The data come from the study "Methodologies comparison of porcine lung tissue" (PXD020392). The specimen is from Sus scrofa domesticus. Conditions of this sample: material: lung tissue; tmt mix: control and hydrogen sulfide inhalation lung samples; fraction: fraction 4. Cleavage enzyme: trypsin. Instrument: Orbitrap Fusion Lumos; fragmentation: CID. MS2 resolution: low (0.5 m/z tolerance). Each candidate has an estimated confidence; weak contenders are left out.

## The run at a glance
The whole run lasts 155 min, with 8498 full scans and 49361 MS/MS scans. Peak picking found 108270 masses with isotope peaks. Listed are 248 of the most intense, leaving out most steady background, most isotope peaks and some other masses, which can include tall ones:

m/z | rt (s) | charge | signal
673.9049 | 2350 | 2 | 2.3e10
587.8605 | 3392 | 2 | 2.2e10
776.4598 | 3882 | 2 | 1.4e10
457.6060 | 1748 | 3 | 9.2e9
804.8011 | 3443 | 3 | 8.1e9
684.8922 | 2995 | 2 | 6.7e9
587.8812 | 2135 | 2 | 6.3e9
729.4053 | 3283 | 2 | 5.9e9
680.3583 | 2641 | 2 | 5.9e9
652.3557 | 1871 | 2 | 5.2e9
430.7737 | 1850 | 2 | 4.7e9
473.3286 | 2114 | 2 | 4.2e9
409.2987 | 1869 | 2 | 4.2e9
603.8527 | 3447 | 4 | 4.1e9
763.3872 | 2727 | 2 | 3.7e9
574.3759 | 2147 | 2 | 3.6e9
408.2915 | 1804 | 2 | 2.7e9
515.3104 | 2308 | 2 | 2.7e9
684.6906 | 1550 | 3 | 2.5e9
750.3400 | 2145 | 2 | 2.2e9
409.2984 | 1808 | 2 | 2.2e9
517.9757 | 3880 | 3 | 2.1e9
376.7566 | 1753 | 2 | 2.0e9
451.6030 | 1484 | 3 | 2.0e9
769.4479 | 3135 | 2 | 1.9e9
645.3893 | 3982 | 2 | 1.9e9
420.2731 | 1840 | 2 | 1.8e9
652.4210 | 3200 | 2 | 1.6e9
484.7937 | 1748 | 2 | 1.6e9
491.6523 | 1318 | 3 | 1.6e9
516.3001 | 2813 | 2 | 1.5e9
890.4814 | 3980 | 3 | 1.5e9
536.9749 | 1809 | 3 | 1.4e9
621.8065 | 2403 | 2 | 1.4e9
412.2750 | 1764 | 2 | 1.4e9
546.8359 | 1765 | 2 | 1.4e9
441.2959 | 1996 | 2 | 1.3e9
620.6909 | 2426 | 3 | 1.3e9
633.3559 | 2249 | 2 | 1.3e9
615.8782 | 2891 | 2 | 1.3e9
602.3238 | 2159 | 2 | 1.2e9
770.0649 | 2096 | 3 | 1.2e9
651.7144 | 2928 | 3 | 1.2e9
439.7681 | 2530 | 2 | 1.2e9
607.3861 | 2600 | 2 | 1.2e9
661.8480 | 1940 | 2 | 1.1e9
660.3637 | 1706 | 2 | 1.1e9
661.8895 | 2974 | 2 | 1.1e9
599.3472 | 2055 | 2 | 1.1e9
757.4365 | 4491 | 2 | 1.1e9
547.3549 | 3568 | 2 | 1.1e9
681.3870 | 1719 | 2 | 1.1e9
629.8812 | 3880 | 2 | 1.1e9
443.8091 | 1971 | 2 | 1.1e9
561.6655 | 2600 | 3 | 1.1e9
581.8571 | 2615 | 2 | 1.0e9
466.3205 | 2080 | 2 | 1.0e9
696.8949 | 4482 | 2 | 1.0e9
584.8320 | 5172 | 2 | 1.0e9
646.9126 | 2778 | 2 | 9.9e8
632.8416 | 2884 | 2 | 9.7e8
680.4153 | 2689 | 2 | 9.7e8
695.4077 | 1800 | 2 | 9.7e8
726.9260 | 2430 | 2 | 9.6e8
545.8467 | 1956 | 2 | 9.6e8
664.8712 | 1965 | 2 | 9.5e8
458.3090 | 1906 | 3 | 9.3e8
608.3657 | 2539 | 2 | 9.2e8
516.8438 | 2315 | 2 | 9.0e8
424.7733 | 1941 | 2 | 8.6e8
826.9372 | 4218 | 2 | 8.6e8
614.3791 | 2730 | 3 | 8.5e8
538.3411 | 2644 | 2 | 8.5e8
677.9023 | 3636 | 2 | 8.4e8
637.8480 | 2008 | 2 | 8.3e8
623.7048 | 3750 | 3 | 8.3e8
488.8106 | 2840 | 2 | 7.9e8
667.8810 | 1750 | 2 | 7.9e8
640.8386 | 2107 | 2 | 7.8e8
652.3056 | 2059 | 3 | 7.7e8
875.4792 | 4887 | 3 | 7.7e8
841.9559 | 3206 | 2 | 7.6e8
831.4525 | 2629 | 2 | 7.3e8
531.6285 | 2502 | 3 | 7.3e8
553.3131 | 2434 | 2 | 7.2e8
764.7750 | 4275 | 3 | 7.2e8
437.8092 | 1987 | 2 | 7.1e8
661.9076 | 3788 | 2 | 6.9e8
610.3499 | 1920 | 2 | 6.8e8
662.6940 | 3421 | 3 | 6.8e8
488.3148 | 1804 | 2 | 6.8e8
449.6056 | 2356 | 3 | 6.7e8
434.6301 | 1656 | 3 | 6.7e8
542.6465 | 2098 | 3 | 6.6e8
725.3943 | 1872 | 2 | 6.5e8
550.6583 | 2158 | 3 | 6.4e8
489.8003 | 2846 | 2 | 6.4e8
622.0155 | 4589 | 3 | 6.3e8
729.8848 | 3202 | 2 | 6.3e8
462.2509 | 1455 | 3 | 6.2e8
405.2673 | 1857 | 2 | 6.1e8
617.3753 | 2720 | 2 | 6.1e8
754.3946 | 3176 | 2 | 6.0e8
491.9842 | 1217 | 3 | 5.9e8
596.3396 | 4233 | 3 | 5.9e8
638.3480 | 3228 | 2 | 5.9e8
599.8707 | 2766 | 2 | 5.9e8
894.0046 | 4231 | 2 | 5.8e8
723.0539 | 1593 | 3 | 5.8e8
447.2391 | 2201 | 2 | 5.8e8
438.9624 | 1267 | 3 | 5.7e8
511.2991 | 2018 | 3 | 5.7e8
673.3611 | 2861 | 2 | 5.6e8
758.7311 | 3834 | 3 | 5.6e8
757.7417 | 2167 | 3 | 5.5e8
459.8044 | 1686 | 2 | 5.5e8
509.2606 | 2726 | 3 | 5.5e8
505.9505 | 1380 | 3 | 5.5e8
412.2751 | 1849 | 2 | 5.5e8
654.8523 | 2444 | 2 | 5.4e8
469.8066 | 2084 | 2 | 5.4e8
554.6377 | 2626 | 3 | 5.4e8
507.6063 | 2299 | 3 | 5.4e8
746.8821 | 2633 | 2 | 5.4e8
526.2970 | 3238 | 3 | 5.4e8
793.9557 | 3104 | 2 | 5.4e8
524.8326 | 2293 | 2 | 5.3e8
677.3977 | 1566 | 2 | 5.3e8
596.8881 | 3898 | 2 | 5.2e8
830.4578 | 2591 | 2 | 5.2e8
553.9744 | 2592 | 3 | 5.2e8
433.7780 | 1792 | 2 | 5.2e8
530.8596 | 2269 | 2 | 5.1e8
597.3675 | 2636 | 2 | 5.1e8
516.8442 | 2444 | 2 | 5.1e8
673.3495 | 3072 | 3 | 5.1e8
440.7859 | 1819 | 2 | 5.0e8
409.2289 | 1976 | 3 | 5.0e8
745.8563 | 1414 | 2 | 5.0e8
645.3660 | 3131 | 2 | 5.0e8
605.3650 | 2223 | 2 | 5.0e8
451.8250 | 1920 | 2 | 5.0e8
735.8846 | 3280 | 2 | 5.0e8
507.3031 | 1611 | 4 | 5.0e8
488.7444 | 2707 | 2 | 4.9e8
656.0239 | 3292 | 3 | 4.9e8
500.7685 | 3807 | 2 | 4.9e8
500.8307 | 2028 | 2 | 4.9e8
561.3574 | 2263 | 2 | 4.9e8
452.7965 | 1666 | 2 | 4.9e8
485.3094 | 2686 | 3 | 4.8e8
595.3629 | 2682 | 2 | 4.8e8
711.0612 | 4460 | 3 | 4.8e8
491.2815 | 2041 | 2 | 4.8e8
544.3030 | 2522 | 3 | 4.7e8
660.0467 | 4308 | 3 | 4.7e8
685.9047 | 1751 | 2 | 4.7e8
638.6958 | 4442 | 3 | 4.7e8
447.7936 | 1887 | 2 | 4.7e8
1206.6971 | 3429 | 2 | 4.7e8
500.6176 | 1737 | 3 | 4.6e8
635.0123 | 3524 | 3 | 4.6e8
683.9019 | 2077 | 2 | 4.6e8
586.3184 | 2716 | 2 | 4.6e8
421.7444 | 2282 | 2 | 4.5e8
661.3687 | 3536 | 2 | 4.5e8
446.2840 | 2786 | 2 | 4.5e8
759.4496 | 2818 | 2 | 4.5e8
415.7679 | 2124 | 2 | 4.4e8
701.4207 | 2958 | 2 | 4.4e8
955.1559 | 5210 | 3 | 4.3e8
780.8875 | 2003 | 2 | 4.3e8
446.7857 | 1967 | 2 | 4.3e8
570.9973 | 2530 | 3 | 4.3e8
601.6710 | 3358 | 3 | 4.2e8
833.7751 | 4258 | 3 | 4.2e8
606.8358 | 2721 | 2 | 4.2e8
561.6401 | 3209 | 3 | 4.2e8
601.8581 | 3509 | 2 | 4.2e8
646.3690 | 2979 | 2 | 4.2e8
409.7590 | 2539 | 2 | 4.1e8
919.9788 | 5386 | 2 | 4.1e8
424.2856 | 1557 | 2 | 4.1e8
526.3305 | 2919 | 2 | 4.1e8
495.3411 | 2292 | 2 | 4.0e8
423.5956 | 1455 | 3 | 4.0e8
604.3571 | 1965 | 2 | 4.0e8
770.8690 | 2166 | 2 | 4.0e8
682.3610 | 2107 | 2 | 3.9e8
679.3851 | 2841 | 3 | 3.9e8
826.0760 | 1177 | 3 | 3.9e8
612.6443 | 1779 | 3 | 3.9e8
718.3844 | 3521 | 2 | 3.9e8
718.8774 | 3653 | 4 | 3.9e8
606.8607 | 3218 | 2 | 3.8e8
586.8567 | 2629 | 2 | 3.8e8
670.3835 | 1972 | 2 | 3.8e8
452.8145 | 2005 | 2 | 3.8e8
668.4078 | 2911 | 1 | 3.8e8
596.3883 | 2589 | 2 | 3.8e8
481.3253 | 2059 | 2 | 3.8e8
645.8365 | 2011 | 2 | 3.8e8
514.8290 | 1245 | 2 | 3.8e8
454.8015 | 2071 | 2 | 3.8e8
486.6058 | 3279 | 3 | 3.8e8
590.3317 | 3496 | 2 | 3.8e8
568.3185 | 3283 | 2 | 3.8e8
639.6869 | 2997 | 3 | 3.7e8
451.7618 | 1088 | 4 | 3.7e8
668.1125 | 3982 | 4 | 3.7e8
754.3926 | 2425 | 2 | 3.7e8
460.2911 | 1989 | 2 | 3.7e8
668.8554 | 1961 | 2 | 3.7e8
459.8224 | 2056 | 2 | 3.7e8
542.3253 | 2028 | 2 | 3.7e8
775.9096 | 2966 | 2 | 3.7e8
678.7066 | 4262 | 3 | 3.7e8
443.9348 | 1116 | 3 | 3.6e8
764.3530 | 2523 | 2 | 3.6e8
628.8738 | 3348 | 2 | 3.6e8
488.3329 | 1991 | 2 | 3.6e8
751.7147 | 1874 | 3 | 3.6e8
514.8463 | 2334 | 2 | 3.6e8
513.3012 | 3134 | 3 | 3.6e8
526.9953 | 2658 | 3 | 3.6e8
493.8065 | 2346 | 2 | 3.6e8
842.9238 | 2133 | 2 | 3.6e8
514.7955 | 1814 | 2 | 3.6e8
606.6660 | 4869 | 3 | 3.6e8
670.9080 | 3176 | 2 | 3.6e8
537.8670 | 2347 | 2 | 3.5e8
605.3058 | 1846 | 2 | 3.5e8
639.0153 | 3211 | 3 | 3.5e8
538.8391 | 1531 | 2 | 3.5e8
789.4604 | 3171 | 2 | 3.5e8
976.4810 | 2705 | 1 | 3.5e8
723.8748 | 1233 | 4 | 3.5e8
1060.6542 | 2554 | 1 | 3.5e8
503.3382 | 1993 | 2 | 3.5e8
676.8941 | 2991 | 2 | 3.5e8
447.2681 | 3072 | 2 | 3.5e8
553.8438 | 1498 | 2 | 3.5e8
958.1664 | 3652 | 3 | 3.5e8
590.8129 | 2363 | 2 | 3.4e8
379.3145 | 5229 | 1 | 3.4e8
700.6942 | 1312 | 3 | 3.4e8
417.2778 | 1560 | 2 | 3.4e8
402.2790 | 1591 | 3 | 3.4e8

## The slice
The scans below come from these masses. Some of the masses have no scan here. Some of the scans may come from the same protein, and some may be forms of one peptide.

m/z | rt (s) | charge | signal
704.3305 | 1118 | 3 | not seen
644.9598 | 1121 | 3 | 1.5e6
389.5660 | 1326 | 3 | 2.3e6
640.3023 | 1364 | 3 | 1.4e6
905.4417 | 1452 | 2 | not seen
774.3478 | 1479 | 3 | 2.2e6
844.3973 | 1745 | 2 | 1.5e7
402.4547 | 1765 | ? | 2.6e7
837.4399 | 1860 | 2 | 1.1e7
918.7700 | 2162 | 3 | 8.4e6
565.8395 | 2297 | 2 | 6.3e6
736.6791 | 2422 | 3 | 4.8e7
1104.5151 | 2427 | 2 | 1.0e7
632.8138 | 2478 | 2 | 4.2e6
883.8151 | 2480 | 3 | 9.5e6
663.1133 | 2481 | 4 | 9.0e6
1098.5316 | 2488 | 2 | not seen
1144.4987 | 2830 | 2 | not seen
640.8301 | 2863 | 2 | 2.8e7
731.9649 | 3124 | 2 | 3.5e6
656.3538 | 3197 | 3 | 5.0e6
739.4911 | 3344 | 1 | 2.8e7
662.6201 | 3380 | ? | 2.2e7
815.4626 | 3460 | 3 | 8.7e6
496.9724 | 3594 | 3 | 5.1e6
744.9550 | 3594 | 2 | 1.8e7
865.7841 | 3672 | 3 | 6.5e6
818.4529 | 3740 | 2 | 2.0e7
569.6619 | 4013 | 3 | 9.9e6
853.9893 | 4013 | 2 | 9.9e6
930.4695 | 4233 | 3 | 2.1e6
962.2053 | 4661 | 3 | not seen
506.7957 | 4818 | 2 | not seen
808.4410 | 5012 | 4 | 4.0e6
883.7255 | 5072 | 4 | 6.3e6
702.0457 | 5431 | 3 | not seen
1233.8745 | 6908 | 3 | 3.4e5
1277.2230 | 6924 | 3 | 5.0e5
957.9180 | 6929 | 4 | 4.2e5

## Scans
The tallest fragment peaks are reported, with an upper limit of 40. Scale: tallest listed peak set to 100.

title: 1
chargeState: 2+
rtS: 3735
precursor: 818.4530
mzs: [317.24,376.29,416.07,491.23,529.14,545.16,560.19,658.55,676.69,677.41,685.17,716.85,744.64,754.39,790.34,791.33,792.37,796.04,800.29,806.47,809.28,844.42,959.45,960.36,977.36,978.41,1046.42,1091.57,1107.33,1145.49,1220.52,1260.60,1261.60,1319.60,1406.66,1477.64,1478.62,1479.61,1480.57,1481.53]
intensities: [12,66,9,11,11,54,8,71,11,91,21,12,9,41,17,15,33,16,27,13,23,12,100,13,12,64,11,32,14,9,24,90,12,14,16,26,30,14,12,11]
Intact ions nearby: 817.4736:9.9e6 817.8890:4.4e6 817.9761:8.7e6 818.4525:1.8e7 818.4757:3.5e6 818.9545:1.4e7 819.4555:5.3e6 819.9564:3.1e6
Top candidate: [+229.1629]-SVEIWDSVDK[+229.1629] 99%
What each peak is: 317.24 (b1) | 376.29 (y1) | 416.07 (b2) | 491.23 (y2) | 545.16 (b3) | 658.55 (b4) | 677.41 (y4) | 792.37 (y5) | 809.28 (precursor-H2O²⁺) | 844.42 (b5) | 959.45 (b6) | 960.36 (b6 M+1) | 978.41 (y6) | 1046.42 (b7) | 1091.57 (y7) | 1145.49 (b8) | 1220.52 (y8) | 1260.60 (b9) | 1261.60 (b9 M+1) | 1319.60 (y9)

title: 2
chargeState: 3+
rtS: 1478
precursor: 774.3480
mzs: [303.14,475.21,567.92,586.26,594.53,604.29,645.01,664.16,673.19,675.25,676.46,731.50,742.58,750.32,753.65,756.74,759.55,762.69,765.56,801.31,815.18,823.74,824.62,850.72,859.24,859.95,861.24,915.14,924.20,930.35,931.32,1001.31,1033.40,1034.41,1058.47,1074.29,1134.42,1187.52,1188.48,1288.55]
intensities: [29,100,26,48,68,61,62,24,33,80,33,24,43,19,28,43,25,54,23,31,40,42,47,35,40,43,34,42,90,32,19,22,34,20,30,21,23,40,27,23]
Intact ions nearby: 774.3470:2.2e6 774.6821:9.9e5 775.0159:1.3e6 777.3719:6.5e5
Top candidate: [+229.1629]-AGEVSQEQETGDGEAEGDQR 99%
What each peak is: 303.14 (y2) | 475.21 (y4) | 567.92 (y11²⁺) | 586.26 (b4) | 604.29 (y5) | 645.01 (b10²⁺) | 664.16 (b11-H2O²⁺) | 673.19 (b11²⁺ or b5) | 675.25 (y6) | 750.32 (b13-H2O²⁺) | 759.55 (b13²⁺) | 801.31 (b6) | 823.74 (b14²⁺) | 824.62 (y15²⁺) | 859.24 (b15²⁺) | 861.24 (y8) | 924.20 (b16²⁺) | 930.35 (b7) | 931.32 (b7 M+1) | 1033.40 (y10) | 1034.41 (y10 M+1) | 1058.47 (b8) | 1074.29 (b19²⁺) | 1134.42 (y11) | 1187.52 (b9) | 1188.48 (b9 M+1) | 1288.55 (b10)

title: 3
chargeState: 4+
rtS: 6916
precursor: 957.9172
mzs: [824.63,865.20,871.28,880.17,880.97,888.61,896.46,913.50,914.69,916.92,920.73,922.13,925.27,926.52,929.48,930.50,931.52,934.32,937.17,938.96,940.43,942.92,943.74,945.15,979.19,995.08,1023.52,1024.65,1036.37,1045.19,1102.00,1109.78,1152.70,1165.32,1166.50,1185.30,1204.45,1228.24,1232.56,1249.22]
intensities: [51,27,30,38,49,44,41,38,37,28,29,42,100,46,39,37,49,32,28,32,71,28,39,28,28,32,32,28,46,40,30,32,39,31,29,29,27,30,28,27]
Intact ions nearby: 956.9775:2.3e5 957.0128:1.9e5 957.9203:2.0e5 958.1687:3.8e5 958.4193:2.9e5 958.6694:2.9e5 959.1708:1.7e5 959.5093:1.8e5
Top candidate: [+229.1629]-AVNSLGEATC[+57.0215]TAELIVETMEEGEGEGEEEEEEE 60%
What each peak is: 922.13 (y7) | 979.19 (y8) | 1045.19 (b18²⁺) | 1165.32 (y10) | 1232.56 (b10)

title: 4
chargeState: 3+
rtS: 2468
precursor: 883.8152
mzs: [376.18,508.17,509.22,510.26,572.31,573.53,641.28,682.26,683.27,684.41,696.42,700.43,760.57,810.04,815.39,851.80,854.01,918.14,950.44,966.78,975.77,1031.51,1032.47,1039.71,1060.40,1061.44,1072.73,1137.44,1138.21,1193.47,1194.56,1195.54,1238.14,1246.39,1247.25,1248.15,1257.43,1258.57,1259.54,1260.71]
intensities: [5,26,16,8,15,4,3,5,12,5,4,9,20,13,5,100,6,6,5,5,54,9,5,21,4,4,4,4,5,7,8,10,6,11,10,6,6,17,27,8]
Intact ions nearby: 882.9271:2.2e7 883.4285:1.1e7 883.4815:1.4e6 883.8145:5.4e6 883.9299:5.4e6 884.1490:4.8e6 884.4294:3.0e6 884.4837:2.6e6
Top candidate: [+229.1629]-FESK[+229.1629]PQSQEVSEDQPVK[+229.1629] 99%
What each peak is: 376.18 (y1) | 572.31 (y3) | 683.27 (y4-NH3) | 684.41 (y4-NH3 M+1) | 700.43 (y4) | 760.57 (b9²⁺) | 810.04 (b10²⁺) | 815.39 (y5) | 918.14 (b12²⁺) | 950.44 (b4) | 975.77 (b13²⁺) | 1031.51 (y7) | 1032.47 (y7 M+1) | 1039.71 (b14²⁺) | 1072.73 (y15²⁺) | 1259.54 (y9) | 1260.71 (y9 M+1)

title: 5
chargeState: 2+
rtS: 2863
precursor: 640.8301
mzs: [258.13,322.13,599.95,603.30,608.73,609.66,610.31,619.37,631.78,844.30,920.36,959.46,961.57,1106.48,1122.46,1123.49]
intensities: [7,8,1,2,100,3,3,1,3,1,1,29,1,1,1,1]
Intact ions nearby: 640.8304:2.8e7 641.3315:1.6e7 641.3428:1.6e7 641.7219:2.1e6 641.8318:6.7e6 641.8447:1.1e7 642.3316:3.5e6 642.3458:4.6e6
Top candidate: [+229.1629]-MLEQLDM[+15.9949]R 99%
What each peak is: 322.13 (y2) | 603.30 (b3) | 631.78 (precursor-H2O²⁺) | 920.36 (y7) | 959.46 (b6) | 1106.48 (b7)

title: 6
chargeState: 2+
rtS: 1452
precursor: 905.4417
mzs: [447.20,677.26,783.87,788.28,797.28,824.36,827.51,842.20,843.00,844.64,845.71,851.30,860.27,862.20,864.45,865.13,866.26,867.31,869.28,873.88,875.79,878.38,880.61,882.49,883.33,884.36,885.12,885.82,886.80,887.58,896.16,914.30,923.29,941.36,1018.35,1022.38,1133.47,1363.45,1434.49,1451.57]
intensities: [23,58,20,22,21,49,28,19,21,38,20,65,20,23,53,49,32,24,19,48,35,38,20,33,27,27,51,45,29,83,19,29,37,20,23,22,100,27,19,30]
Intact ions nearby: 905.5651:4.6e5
Top candidate: [+229.1629]-EGGGEETEDTEAK[+229.1629] 99%
What each peak is: 447.20 (y2) | 677.26 (y4) | 788.28 (b6) | 896.16 (precursor-H2O²⁺) | 1018.35 (b8) | 1022.38 (y7) | 1133.47 (b9) | 1363.45 (b11) | 1434.49 (b12) | 1451.57 (y12)

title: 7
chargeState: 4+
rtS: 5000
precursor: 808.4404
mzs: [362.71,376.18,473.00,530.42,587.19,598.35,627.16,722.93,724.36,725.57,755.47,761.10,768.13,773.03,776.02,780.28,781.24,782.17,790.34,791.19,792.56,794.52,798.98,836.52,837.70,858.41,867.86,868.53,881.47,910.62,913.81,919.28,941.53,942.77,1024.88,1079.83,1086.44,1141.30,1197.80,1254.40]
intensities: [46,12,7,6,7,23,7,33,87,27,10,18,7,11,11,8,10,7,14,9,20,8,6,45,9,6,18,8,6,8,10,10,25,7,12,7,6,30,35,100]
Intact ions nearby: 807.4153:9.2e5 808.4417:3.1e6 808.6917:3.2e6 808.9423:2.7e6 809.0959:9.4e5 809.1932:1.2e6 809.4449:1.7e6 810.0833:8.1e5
Top candidate: [+229.1629]-SRPEGPDGGLPEEALFGNLDLLPPPGK[+229.1629] 90%
What each peak is: 362.71 (y5²⁺) | 376.18 (y1) | 473.00 (b2) | 530.42 (y3) | 598.35 (b10²⁺) | 627.16 (y4) | 724.36 (y5) | 776.02 (b13²⁺) | 867.86 (b15²⁺) | 941.53 (b16²⁺) | 1141.30 (b20²⁺) | 1197.80 (b21²⁺) | 1254.40 (b22²⁺)

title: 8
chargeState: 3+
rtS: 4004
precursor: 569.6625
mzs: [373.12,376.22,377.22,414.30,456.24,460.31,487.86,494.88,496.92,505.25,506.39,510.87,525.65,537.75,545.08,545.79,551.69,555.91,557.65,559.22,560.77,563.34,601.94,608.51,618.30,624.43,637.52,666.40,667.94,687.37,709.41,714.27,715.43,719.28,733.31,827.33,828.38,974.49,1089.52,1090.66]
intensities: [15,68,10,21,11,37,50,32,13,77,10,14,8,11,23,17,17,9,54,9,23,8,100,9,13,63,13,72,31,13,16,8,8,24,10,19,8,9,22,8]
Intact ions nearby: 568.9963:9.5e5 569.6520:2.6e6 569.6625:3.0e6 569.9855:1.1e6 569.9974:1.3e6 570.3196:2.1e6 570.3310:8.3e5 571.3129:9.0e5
Top candidate: [+229.1629]-QQVELFDLEK[+229.1629] 99%
What each peak is: 376.22 (y1) | 377.22 (y1 M+1) | 414.30 (b5²⁺) | 487.86 (b6²⁺) | 505.25 (y2) | 506.39 (y2 M+1) | 601.94 (b8²⁺) | 618.30 (y3) | 666.40 (b9²⁺) | 714.27 (b4) | 733.31 (y4) | 827.33 (b5) | 828.38 (b5 M+1) | 974.49 (b6) | 1089.52 (b7) | 1090.66 (b7 M+1)

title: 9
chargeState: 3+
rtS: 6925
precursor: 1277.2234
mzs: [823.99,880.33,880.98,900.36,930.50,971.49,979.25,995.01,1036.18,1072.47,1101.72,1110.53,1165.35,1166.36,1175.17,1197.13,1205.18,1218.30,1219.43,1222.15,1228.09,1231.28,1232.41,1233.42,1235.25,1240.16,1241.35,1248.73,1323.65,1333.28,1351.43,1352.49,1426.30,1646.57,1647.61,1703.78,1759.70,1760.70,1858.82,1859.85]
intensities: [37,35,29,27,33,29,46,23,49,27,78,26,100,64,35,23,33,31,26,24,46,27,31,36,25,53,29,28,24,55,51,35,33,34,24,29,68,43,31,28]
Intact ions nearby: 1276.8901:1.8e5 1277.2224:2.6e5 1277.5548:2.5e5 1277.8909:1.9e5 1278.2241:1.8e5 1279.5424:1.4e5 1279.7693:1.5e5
Top candidate: [+229.1629]-AVNSLGEATC[+57.0215]TAELIVETMEEGEGEGEEEEEEE as its M+1 isotope 90%
What each peak is: 900.36 (b7) | 971.49 (b8) | 979.25 (y8) | 1072.47 (b9) | 1110.53 (b19²⁺) | 1165.35 (y10) | 1166.36 (y10 M+1) | 1175.17 (b20²⁺) | 1232.41 (b10) | 1323.65 (b23-H2O²⁺) | 1333.28 (b11 or y12-H2O) | 1351.43 (y12) | 1352.49 (y12 M+1) | 1646.57 (b14) | 1759.70 (b15) | 1760.70 (b15 M+1) | 1858.82 (b16) | 1859.85 (b16 M+1)

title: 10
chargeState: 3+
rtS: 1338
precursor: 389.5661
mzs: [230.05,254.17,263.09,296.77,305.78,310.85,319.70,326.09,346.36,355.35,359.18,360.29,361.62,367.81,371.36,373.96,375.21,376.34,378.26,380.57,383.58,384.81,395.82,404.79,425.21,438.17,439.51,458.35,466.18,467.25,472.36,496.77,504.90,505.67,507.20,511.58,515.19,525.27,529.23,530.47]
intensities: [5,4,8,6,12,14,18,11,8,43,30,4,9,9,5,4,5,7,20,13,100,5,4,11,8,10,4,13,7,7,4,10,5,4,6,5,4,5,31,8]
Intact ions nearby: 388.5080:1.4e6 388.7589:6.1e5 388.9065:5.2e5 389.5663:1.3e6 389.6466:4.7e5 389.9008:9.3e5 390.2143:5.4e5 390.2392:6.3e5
Top candidate: [+229.1629]-AHSLAVPSR 99%
What each peak is: 310.85 (b4-H2O²⁺) | 319.70 (b4²⁺) | 355.35 (b5²⁺) | 359.18 (y3) | 360.29 (y3 M+1) | 383.58 (precursor-H2O³⁺) | 404.79 (b6²⁺) | 438.17 (b2) | 458.35 (y4) | 496.77 (b8²⁺) | 525.27 (b3) | 529.23 (y5)

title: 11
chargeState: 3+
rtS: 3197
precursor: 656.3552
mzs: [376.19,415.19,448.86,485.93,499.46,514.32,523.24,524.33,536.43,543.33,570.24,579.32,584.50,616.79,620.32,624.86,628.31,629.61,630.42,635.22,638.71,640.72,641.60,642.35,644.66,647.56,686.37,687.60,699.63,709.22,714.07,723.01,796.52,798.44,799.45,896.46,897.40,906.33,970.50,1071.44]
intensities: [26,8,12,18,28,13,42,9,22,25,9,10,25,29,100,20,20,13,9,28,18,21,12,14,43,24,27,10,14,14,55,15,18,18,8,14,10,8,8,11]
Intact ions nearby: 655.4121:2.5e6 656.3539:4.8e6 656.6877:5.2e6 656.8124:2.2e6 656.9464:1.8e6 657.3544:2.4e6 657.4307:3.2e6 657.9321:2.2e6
Top candidate: [+229.1629]-VAGTQPITC[+57.0215]TWM[+15.9949]K[+229.1629] 99%
What each peak is: 376.19 (y1) | 448.86 (b7²⁺) | 499.46 (b8²⁺) | 523.24 (y2) | 524.33 (y2 M+1) | 536.43 (y6²⁺) | 570.24 (b9-H2O²⁺) | 579.32 (b9²⁺) | 686.37 (b5) | 709.22 (y3) | 714.07 (b11-H2O²⁺) | 723.01 (b11²⁺) | 796.52 (b12²⁺) | 896.46 (b7) | 970.50 (y5) | 1071.44 (y6)

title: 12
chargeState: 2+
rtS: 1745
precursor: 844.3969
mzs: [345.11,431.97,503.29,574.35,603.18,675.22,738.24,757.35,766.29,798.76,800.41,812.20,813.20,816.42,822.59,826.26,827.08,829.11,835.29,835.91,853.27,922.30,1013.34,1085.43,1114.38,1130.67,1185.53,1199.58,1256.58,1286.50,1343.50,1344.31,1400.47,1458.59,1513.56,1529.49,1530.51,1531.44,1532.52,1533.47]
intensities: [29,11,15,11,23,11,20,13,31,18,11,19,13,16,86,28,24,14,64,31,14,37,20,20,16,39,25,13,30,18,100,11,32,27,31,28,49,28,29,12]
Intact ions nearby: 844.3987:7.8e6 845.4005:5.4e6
Top candidate: [+229.1629]-DSGNYSC[+57.0215]TATNIR 99%
What each peak is: 345.11 (b1) | 503.29 (y4) | 574.35 (y5) | 603.18 (b4) | 675.22 (y6) | 738.24 (a5) | 766.29 (b5) | 853.27 (b6) | 922.30 (y8) | 1013.34 (b7) | 1085.43 (y9) | 1114.38 (b8) | 1185.53 (b9) | 1199.58 (y10) | 1256.58 (y11) | 1286.50 (b10) | 1343.50 (y12) | 1344.31 (y12 M+1) | 1400.47 (b11) | 1513.56 (b12)

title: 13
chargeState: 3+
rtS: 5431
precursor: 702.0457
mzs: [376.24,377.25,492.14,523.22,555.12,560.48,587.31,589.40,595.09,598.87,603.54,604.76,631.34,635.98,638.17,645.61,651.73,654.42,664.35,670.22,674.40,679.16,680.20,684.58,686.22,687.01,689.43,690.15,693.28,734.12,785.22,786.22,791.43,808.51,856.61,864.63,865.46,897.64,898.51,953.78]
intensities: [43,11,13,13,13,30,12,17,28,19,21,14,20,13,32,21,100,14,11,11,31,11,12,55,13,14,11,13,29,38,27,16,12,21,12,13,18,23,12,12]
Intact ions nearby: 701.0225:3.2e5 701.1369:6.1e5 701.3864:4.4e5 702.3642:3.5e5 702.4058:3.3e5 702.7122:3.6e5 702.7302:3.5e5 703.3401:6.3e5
Top candidate: [+229.1629]-YLGPAC[+57.0215]DLSLFDFK[+229.1629] 90%
What each peak is: 376.24 (y1) | 377.25 (y1 M+1) | 523.22 (y2) | 560.48 (b8²⁺) | 638.17 (y3) | 734.12 (b11²⁺) | 785.22 (y4) | 786.22 (y4 M+1) | 856.61 (y13²⁺)

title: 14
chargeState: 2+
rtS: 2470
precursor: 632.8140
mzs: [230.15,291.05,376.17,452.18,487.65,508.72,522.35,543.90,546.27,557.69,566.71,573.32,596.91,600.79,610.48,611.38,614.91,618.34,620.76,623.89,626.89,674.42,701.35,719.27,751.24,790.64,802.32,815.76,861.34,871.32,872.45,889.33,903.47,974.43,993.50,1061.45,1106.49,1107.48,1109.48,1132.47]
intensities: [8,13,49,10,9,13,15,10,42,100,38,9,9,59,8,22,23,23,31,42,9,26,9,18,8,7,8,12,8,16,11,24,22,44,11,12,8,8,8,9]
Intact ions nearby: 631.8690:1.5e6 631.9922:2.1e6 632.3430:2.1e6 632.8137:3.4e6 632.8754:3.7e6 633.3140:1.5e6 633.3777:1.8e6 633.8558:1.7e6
Top candidate: no confident match

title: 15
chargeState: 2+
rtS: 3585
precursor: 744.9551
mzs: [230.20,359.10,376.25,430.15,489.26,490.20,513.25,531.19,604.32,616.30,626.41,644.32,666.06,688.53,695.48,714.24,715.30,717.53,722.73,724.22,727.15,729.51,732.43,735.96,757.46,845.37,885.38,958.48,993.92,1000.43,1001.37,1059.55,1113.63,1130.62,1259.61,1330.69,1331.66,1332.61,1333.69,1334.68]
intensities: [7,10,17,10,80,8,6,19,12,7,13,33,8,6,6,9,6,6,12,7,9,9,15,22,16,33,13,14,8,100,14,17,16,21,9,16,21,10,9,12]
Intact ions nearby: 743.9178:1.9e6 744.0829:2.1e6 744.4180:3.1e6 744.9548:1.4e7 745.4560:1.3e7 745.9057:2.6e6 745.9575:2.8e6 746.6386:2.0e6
Top candidate: [+229.1629]-EATIIQDLK[+229.1629] 99%
What each peak is: 359.10 (b1) | 376.25 (y1) | 430.15 (b2) | 489.26 (y2) | 490.20 (y2 M+1) | 513.25 (b3-H2O) | 531.19 (b3) | 604.32 (y3) | 616.30 (a4) | 626.41 (b4-H2O) | 644.32 (b4) | 732.43 (y4) | 735.96 (precursor-H2O²⁺) | 757.46 (b5) | 845.37 (y5) | 885.38 (b6) | 958.48 (y6) | 1000.43 (b7) | 1001.37 (b7 M+1) | 1059.55 (y7) | 1113.63 (b8) | 1130.62 (y8)

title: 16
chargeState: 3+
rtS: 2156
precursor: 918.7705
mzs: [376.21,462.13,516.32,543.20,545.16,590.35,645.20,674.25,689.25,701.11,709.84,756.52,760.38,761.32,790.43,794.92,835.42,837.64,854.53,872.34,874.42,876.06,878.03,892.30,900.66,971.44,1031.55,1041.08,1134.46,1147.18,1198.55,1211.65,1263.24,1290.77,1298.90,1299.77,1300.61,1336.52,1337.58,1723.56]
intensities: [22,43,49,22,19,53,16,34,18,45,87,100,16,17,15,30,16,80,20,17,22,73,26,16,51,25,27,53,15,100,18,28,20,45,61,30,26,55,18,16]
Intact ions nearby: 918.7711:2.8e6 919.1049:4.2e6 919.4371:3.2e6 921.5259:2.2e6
Top candidate: [+229.1629]-EGEEPTVYSDEEEPK[+229.1629]DESAR 99%
What each peak is: 462.13 (y4) | 516.32 (y7²⁺) | 545.16 (b3) | 645.20 (y9²⁺) | 674.25 (b4) | 709.84 (y10²⁺) | 872.34 (b6) | 892.30 (y13²⁺) | 971.44 (b7) | 1031.55 (y7) | 1041.08 (y16²⁺) | 1134.46 (b8) | 1147.18 (b16²⁺) | 1198.55 (y19²⁺) | 1211.65 (b17²⁺) | 1290.77 (b19²⁺) | 1336.52 (b10) | 1337.58 (b10 M+1) | 1723.56 (b13)

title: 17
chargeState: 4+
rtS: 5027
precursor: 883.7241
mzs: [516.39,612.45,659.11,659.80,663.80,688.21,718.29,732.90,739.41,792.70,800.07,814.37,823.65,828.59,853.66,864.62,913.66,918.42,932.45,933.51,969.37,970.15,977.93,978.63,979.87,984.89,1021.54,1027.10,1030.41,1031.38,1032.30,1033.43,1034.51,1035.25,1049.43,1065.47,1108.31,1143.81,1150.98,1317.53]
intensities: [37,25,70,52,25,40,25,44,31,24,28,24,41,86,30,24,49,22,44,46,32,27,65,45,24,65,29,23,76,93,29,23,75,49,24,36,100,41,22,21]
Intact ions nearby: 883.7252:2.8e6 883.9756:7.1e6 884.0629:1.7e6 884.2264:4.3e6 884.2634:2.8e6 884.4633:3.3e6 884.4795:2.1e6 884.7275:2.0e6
Top candidate: [+229.1629]-LESEEDVSQAFLEAVAEEK[+229.1629]PHVK[+229.1629]PY 99%
What each peak is: 663.80 (y7²⁺) | 688.21 (b4) | 718.29 (y4-NH3) | 792.70 (y9²⁺) | 828.59 (y10²⁺ or y18-H2O³⁺) | 853.66 (b13²⁺) | 913.66 (y12²⁺) | 932.45 (b6) | 969.37 (y6) | 977.93 (y13²⁺) | 1031.38 (b7) | 1032.30 (b7 M+1) | 1034.51 (y14²⁺) | 1108.31 (y15²⁺) | 1143.81 (y16²⁺) | 1317.53 (b10)

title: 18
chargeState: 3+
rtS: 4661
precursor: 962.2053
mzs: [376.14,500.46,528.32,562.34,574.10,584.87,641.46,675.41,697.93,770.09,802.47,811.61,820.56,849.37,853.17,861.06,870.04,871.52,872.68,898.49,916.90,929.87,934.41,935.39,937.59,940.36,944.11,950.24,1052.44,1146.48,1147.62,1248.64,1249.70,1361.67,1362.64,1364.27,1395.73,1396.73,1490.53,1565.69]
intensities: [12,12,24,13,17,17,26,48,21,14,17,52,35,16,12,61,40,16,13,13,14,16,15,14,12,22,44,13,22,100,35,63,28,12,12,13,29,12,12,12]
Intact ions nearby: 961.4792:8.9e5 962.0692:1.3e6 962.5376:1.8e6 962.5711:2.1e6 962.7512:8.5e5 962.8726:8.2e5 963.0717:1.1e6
Top candidate: [+229.1629]-EEIK[+229.1629]PILLGSTVPLC[+57.0215]SAQWER 90%
What each peak is: 528.32 (b5²⁺) | 574.10 (y9²⁺) | 584.87 (b6²⁺) | 641.46 (b7²⁺) | 697.93 (b8²⁺) | 770.09 (b10²⁺) | 802.47 (y14²⁺) | 811.61 (b11-H2O²⁺) | 820.56 (b11²⁺) | 861.06 (b12-H2O²⁺) | 870.04 (b12²⁺) | 1146.48 (y9) | 1147.62 (y9 M+1) | 1490.53 (y13)

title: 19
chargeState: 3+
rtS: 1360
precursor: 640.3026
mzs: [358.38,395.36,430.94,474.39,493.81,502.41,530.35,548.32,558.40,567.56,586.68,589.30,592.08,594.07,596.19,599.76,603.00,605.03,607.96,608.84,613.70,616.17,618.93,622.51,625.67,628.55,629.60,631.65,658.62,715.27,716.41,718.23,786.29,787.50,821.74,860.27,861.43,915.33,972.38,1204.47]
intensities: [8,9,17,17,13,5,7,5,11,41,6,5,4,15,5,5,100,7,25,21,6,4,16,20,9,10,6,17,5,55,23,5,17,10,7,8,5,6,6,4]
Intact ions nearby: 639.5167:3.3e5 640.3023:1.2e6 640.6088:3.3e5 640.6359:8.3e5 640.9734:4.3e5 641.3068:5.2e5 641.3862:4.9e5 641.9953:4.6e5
Top candidate: [+229.1629]-SGGASEAASGEAPAEDAGR 99%
What each peak is: 358.38 (y7²⁺) | 395.36 (b7²⁺) | 474.39 (b9²⁺) | 493.81 (b10-H2O²⁺) | 530.35 (y11²⁺) | 558.40 (b11-H2O²⁺) | 567.56 (b11²⁺) | 589.30 (b5) | 603.00 (b12²⁺) | 715.27 (y7) | 716.41 (y7 M+1) | 718.23 (b6) | 786.29 (y8) | 860.27 (b8) | 861.43 (b8 M+1) | 915.33 (y9) | 972.38 (y10) | 1204.47 (b12)

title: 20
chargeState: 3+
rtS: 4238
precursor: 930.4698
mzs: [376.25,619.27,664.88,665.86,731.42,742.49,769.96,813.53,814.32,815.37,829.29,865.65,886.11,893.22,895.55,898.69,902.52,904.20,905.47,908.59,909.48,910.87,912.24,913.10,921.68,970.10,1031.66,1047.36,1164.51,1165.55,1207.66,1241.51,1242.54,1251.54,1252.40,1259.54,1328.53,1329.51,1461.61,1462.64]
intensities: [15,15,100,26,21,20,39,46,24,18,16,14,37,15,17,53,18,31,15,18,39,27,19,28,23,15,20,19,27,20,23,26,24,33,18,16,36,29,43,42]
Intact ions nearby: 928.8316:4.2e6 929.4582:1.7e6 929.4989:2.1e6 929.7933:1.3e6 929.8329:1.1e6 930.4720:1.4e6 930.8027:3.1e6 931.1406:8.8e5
Top candidate: [+229.1629]-NILDSDNYSPIPVTSEEM[+15.9949]YK[+229.1629] 90%
What each peak is: 376.25 (y1) | 664.88 (y9²⁺) | 731.42 (b11²⁺) | 769.96 (y11²⁺) | 813.53 (y12²⁺) | 829.29 (b13²⁺) | 886.11 (y13-H2O²⁺) | 1031.66 (y6) | 1164.51 (b8) | 1165.55 (b8 M+1) | 1207.66 (b19²⁺) | 1251.54 (b9) | 1252.40 (b9 M+1) | 1328.53 (y9) | 1329.51 (y9 M+1) | 1461.61 (b11) | 1462.64 (b11 M+1)

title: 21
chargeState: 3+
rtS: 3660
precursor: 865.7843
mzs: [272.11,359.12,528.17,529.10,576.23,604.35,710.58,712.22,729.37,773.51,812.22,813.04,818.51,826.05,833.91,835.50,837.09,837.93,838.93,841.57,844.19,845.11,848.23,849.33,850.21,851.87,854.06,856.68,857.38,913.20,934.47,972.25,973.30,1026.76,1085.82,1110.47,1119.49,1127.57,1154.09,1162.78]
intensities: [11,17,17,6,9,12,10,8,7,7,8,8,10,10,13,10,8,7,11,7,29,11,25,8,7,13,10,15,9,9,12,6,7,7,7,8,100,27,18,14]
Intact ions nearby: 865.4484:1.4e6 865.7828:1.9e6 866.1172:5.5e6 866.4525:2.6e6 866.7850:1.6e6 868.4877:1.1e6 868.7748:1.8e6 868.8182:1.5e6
Top candidate: [+229.1629]-GQIPPLVTTDC[+57.0215]VIQDQGNASPR 90%
What each peak is: 272.11 (y2) | 359.12 (y3) | 528.17 (b3) | 529.10 (b3 M+1) | 712.22 (y7-NH3) | 729.37 (y7) | 812.22 (b13²⁺) | 818.51 (b6-NH3) | 835.50 (b6) | 844.19 (y8) | 845.11 (y8 M+1) | 934.47 (b7) | 972.25 (y9) | 1119.49 (b19²⁺) | 1162.78 (b20²⁺)

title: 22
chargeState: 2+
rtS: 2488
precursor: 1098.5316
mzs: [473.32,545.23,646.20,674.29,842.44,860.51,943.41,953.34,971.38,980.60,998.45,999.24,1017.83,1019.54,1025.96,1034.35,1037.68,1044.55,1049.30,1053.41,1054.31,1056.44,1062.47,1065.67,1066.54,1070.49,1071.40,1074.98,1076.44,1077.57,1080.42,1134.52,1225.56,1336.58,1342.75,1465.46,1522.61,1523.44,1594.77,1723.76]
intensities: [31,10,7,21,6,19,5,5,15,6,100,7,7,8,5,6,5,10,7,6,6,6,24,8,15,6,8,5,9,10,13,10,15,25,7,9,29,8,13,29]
Against scan 16, the neutral mass is about 558.24 Da lighter. The peaks in common include that scan's b3, b4, b7, b8, b10 and b13. Moved by the same mass: that scan's y7 to 473.32 (y2 here).
Top candidate: [+229.1629]-EGEEPTVYSDEEEPK[+229.1629] 99%
What each peak is: 473.32 (y2) | 545.23 (b3) | 646.20 (a4) | 674.29 (b4) | 842.44 (y5-H2O) | 860.51 (y5) | 943.41 (a7) | 953.34 (b7-H2O) | 971.38 (b7) | 1044.55 (y7-H2O) | 1062.47 (y7) | 1134.52 (b8) | 1225.56 (y8) | 1336.58 (b10) | 1522.61 (y11) | 1523.44 (y11 M+1) | 1594.77 (b12) | 1723.76 (b13)

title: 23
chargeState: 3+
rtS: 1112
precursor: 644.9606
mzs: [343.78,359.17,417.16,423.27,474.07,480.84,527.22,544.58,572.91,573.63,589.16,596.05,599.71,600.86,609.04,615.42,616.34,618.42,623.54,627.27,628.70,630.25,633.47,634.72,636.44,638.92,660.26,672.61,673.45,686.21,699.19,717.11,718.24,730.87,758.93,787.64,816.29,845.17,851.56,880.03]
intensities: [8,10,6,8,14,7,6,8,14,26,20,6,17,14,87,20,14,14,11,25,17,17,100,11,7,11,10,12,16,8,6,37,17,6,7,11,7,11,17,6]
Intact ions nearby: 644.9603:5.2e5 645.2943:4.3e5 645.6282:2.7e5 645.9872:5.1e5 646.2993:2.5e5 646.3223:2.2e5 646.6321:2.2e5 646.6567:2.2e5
Top candidate: [+229.1629]-EPASC[+57.0215]EGQGAGADGGGAGR 90%
What each peak is: 359.17 (b1 or y9²⁺) | 417.16 (y5) | 423.27 (y11²⁺) | 474.07 (y6) | 527.22 (b3) | 573.63 (b9²⁺) | 589.16 (y7) | 596.05 (b4-H2O) | 599.71 (b10-H2O²⁺) | 609.04 (b10²⁺) | 638.92 (precursor-H2O³⁺) | 660.26 (y8 or y15²⁺) | 672.61 (b12²⁺) | 699.19 (y9-H2O) | 717.11 (y9) | 718.24 (y9 M+1) | 758.93 (b14²⁺) | 787.64 (y18²⁺ or b15²⁺) | 845.17 (y11) | 851.56 (b17²⁺) | 880.03 (b18²⁺)

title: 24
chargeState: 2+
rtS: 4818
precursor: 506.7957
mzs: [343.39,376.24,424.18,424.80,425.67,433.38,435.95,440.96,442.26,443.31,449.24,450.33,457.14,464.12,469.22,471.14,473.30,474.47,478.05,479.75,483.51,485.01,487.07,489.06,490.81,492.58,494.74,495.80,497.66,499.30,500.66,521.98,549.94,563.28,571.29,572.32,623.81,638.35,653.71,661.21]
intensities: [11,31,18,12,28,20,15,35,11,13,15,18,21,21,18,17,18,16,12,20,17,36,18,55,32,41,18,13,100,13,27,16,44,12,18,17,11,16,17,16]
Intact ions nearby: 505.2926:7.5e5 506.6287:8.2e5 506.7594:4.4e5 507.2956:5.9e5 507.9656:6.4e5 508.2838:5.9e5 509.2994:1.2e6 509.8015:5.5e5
Top candidate: unidentified

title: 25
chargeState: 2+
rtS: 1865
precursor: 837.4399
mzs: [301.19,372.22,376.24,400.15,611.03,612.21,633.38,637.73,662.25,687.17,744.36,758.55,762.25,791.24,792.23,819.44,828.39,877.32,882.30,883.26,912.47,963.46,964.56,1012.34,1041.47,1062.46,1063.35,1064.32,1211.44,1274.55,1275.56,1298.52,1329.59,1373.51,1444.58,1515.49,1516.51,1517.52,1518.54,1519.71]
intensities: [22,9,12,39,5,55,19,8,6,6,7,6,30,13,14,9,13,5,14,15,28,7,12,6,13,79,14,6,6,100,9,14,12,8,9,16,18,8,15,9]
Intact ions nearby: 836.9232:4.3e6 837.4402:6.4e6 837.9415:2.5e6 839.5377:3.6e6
Top candidate: [+229.1629]-AVPDGQDEGAEK[+229.1629] 99%
What each peak is: 301.19 (b1) | 372.22 (a2) | 376.24 (y1) | 400.15 (b2) | 612.21 (b4) | 633.38 (y4) | 637.73 (y10²⁺) | 687.17 (y11²⁺) | 744.36 (y5-H2O) | 762.25 (y5) | 828.39 (precursor-H2O²⁺) | 877.32 (y6) | 912.47 (b7) | 1041.47 (b8) | 1062.46 (y8) | 1063.35 (y8 M+1) | 1274.55 (y10) | 1275.56 (y10 M+1) | 1298.52 (b11) | 1373.51 (y11)

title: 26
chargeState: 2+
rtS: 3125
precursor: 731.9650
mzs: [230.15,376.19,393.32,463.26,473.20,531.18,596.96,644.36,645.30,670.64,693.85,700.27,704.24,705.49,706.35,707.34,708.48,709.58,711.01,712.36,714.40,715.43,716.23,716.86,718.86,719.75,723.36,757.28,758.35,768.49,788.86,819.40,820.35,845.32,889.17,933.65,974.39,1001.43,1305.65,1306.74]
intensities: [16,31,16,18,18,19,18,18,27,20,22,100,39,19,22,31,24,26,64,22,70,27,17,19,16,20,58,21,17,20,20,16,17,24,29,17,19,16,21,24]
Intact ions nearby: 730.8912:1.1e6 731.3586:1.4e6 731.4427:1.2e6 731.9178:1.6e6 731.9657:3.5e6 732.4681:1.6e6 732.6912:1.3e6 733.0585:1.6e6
Top candidate: [+229.1629]-STIIISGVSK[+229.1629] 45% / [+229.1629]-STLIISGVSK[+229.1629] 45%
What each peak is (top candidate): 376.19 (y1) | 463.26 (y2) | 531.18 (b3) | 644.36 (b4) | 706.35 (y5) | 723.36 (precursor-H2O²⁺) | 757.28 (b5) | 819.40 (y6)

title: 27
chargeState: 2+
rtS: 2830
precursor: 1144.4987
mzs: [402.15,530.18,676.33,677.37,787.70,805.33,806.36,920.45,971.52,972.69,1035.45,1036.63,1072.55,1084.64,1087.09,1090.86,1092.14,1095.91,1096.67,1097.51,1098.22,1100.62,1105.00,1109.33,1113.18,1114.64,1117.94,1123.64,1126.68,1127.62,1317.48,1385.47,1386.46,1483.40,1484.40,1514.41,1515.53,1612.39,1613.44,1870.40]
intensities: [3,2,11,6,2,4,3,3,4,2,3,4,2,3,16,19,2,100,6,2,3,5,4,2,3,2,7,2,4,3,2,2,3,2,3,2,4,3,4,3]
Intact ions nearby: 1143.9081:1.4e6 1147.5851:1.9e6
Top candidate: [+229.1629]-GDQPAASDS[+79.9663]DDDEPPPLPR 85%
What each peak is: 402.15 (b2) | 530.18 (b3) | 676.33 (y6) | 677.37 (y6 M+1) | 805.33 (y7) | 920.45 (y8) | 971.52 (b8) | 972.69 (b8 M+1) | 1035.45 (y9) | 1095.91 (precursor-H3PO4²⁺) | 1317.48 (y11) | 1385.47 (b12-H3PO4) | 1483.40 (b12) | 1514.41 (b13-H3PO4) | 1612.39 (b13) | 1613.44 (b13 M+1)

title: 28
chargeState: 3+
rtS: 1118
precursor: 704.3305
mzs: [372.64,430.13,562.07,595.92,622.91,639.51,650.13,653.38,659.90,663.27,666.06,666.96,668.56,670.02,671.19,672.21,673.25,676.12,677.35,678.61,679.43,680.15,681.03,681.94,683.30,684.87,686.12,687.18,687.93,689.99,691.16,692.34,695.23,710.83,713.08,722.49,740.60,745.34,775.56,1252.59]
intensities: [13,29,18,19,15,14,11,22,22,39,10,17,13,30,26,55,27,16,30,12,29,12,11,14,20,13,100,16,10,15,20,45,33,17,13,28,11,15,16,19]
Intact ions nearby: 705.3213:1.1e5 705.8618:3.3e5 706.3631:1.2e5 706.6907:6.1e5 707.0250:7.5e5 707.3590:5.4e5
Top candidate: [+229.1629]-RNEDDSETEDEGEK[+229.1629] 90%
What each peak is: 372.64 (b4²⁺) | 430.13 (b5²⁺) | 562.07 (y3) | 653.38 (b9²⁺) | 691.16 (y4) | 710.83 (b10²⁺) | 775.56 (b11²⁺) | 1252.59 (y9)

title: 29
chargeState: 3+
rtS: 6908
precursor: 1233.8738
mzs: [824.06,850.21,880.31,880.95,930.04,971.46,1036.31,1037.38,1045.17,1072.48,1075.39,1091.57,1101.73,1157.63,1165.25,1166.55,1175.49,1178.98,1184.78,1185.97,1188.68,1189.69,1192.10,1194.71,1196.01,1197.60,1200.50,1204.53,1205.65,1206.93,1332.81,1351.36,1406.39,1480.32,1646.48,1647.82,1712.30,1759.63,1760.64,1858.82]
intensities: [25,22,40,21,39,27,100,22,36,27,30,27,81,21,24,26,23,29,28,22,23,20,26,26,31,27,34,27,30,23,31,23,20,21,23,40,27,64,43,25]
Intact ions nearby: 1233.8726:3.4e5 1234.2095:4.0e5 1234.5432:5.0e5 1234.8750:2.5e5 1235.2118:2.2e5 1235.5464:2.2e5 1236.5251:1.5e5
Top candidate: [+229.1629]-AVNSLGEATC[+57.0215]TAELIVETMEEGEGEGEEEEEE 90%
What each peak is: 824.06 (b14²⁺) | 850.21 (y7) | 930.04 (b16²⁺) | 971.46 (b8) | 1036.31 (y9) | 1037.38 (y9 M+1) | 1045.17 (b18²⁺) | 1072.48 (b9) | 1101.73 (b19-H2O²⁺) | 1165.25 (y10) | 1175.49 (b20²⁺) | 1204.53 (a10) | 1332.81 (b23²⁺) | 1351.36 (y12) | 1480.32 (y13) | 1647.82 (b29²⁺) | 1712.30 (b30²⁺) | 1858.82 (b16)

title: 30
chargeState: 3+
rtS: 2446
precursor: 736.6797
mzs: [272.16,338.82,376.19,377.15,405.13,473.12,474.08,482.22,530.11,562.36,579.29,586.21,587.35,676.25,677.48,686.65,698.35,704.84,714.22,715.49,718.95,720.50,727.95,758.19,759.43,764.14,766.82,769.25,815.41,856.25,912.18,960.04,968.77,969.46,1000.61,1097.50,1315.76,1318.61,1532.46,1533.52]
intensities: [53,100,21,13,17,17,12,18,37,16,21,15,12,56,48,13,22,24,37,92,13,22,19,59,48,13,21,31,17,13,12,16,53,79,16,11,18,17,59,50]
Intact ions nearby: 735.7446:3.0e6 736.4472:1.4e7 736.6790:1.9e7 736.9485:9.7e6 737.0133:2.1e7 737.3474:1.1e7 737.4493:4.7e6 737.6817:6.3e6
Top candidate: [+229.1629]-GDQPAASDSDDDEPPPLPR 90%
What each peak is: 272.16 (y2) | 338.82 (y6²⁺) | 482.22 (y4) | 530.11 (b3 or b9²⁺) | 562.36 (y5-NH3) | 579.29 (y5) | 676.25 (y6) | 698.35 (b5) | 720.50 (y13²⁺) | 766.82 (b13²⁺) | 769.25 (b6) | 815.41 (b14²⁺) | 856.25 (b7) | 912.18 (b16²⁺) | 960.04 (b17-H2O²⁺) | 968.77 (b17²⁺) | 1532.46 (b13) | 1533.52 (b13 M+1)

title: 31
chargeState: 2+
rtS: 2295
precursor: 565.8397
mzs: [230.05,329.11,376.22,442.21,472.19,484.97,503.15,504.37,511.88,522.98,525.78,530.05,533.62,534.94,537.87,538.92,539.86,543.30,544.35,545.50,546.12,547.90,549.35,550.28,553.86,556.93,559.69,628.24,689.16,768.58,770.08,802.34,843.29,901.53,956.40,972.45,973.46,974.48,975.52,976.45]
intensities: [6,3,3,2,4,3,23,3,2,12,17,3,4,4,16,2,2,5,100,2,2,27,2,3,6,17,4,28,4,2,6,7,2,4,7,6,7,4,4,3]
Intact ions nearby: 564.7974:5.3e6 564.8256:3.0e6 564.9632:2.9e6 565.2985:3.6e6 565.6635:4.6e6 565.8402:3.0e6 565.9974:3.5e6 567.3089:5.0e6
Top candidate: no reliable match

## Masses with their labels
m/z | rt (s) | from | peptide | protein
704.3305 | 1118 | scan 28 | [+229.1629]-RNEDDSETEDEGEK[+229.1629] | MCM3
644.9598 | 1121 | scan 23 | [+229.1629]-EPASC[+57.0215]EGQGAGADGGGAGR | Myosin light chain kinase, smooth muscle (A0A8D1CAG3)
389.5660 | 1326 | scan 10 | [+229.1629]-AHSLAVPSR | Methyl-CpG-binding domain protein 1 (A0A4X1ULU9)
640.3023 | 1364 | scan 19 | [+229.1629]-SGGASEAASGEAPAEDAGR | PDZ domain-containing protein (A0A8D0N783)
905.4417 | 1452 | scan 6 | [+229.1629]-EGGGEETEDTEAK[+229.1629] | ARHGAP30
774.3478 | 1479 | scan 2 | [+229.1629]-AGEVSQEQETGDGEAEGDQR | ARHGAP30
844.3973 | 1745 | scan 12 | [+229.1629]-DSGNYSC[+57.0215]TATNIR | Myosin light chain kinase, smooth muscle (A0A8D1CAG3)
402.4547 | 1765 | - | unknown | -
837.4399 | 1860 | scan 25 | [+229.1629]-AVPDGQDEGAEK[+229.1629] | NADH dehydrogenase ubiquinone flavoprotein 3, mitochondrial isoform X1 (A0A480JTE4)
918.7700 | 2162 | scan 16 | [+229.1629]-EGEEPTVYSDEEEPK[+229.1629]DESAR | PGRMC1
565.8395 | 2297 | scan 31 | unknown | -
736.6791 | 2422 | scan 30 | [+229.1629]-GDQPAASDSDDDEPPPLPR | PGRMC1
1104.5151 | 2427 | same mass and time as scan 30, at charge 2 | [+229.1629]-GDQPAASDSDDDEPPPLPR | PGRMC1
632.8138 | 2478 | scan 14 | unknown | -
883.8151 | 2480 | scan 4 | [+229.1629]-FESK[+229.1629]PQSQEVSEDQPVK[+229.1629] | Myosin light chain kinase, smooth muscle (A0A8D1CAG3)
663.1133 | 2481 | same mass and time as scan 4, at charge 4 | [+229.1629]-FESK[+229.1629]PQSQEVSEDQPVK[+229.1629] | Myosin light chain kinase, smooth muscle (A0A8D1CAG3)
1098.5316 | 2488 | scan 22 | [+229.1629]-EGEEPTVYSDEEEPK[+229.1629] | PGRMC1
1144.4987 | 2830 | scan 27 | [+229.1629]-GDQPAASDS[+79.9663]DDDEPPPLPR | PGRMC1
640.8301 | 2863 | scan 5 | [+229.1629]-MLEQLDM[+15.9949]R | DDX39B
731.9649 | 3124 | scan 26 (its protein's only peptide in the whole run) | [+229.1629]-STIIISGVSK[+229.1629] (I or L uncertain) | C2CD2 (rests on one peptide)
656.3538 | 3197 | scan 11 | [+229.1629]-VAGTQPITC[+57.0215]TWM[+15.9949]K[+229.1629] | Myosin light chain kinase, smooth muscle (A0A8D1CAG3)
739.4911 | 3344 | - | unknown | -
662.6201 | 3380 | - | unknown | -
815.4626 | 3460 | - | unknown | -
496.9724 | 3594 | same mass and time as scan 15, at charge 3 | [+229.1629]-EATIIQDLK[+229.1629] | EEA1
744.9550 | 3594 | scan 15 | [+229.1629]-EATIIQDLK[+229.1629] | EEA1
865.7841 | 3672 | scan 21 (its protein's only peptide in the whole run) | [+229.1629]-GQIPPLVTTDC[+57.0215]VIQDQGNASPR | SEC24 homolog D, COPII coat complex component (A0A8D1FIV5) (rests on one peptide)
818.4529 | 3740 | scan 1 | [+229.1629]-SVEIWDSVDK[+229.1629] | Myosin light chain kinase, smooth muscle (A0A8D1CAG3)
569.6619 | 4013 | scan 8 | [+229.1629]-QQVELFDLEK[+229.1629] | CPT1A
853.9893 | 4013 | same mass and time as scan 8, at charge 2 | [+229.1629]-QQVELFDLEK[+229.1629] | CPT1A
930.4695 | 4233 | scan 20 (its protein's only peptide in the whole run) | [+229.1629]-NILDSDNYSPIPVTSEEM[+15.9949]YK[+229.1629] | EXOC6B (rests on one peptide)
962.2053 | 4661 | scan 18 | [+229.1629]-EEIK[+229.1629]PILLGSTVPLC[+57.0215]SAQWER | CPT1A
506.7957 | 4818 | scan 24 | unknown | -
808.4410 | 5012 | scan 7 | [+229.1629]-SRPEGPDGGLPEEALFGNLDLLPPPGK[+229.1629] | Cell cycle and apoptosis regulator 2 (A0A8D0PND5)
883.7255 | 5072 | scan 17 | [+229.1629]-LESEEDVSQAFLEAVAEEK[+229.1629]PHVK[+229.1629]PY | Myosin light chain kinase, smooth muscle (A0A8D1CAG3)
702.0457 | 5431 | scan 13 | [+229.1629]-YLGPAC[+57.0215]DLSLFDFK[+229.1629] | Methyl-CpG-binding domain protein 1 (A0A4X1ULU9)
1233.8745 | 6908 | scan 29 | [+229.1629]-AVNSLGEATC[+57.0215]TAELIVETMEEGEGEGEEEEEE | Myosin light chain kinase, smooth muscle (A0A8D1CAG3)
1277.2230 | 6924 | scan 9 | [+229.1629]-AVNSLGEATC[+57.0215]TAELIVETMEEGEGEGEEEEEEE as its M+1 isotope | Myosin light chain kinase, smooth muscle (A0A8D1CAG3)
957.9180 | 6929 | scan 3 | [+229.1629]-AVNSLGEATC[+57.0215]TAELIVETMEEGEGEGEEEEEEE (uncertain) | Myosin light chain kinase, smooth muscle (A0A8D1CAG3), if the peptide is right

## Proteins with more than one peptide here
- Scans 1, 4, 9, 11, 12, 17, 23 and 29: 8 peptides of Myosin light chain kinase, smooth muscle (A0A8D1CAG3). These scans cover residues 416-432, 481-493, 824-842, 1344-1356, 1450-1459, 1869-1893 and 1967-1999 of its 1999 residues. Scan 3 may belong here too.
- Scans 2 and 6: 2 peptides of Rho GTPase activating protein 30 (ARHGAP30, A0A8D1XQ44). These scans cover residues 708-720 and 836-855 of its 1099 residues.
- Scans 8 and 18: 2 peptides of carnitine O-palmitoyltransferase (CPT1A, A0A0B8RVZ5). These scans cover residues 289-309 and 691-700 of its 772 residues.
- Scans 10 and 13: 2 peptides of Methyl-CpG-binding domain protein 1 (A0A4X1ULU9). These scans cover residues 52-65 and 76-84 of its 653 residues.
- Scans 16, 22, 27 and 30: 3 peptides of Membrane-associated progesterone receptor component 1 (PGRMC1, Q95250). These scans cover residues 48-66 and 172-191 of its 194 residues.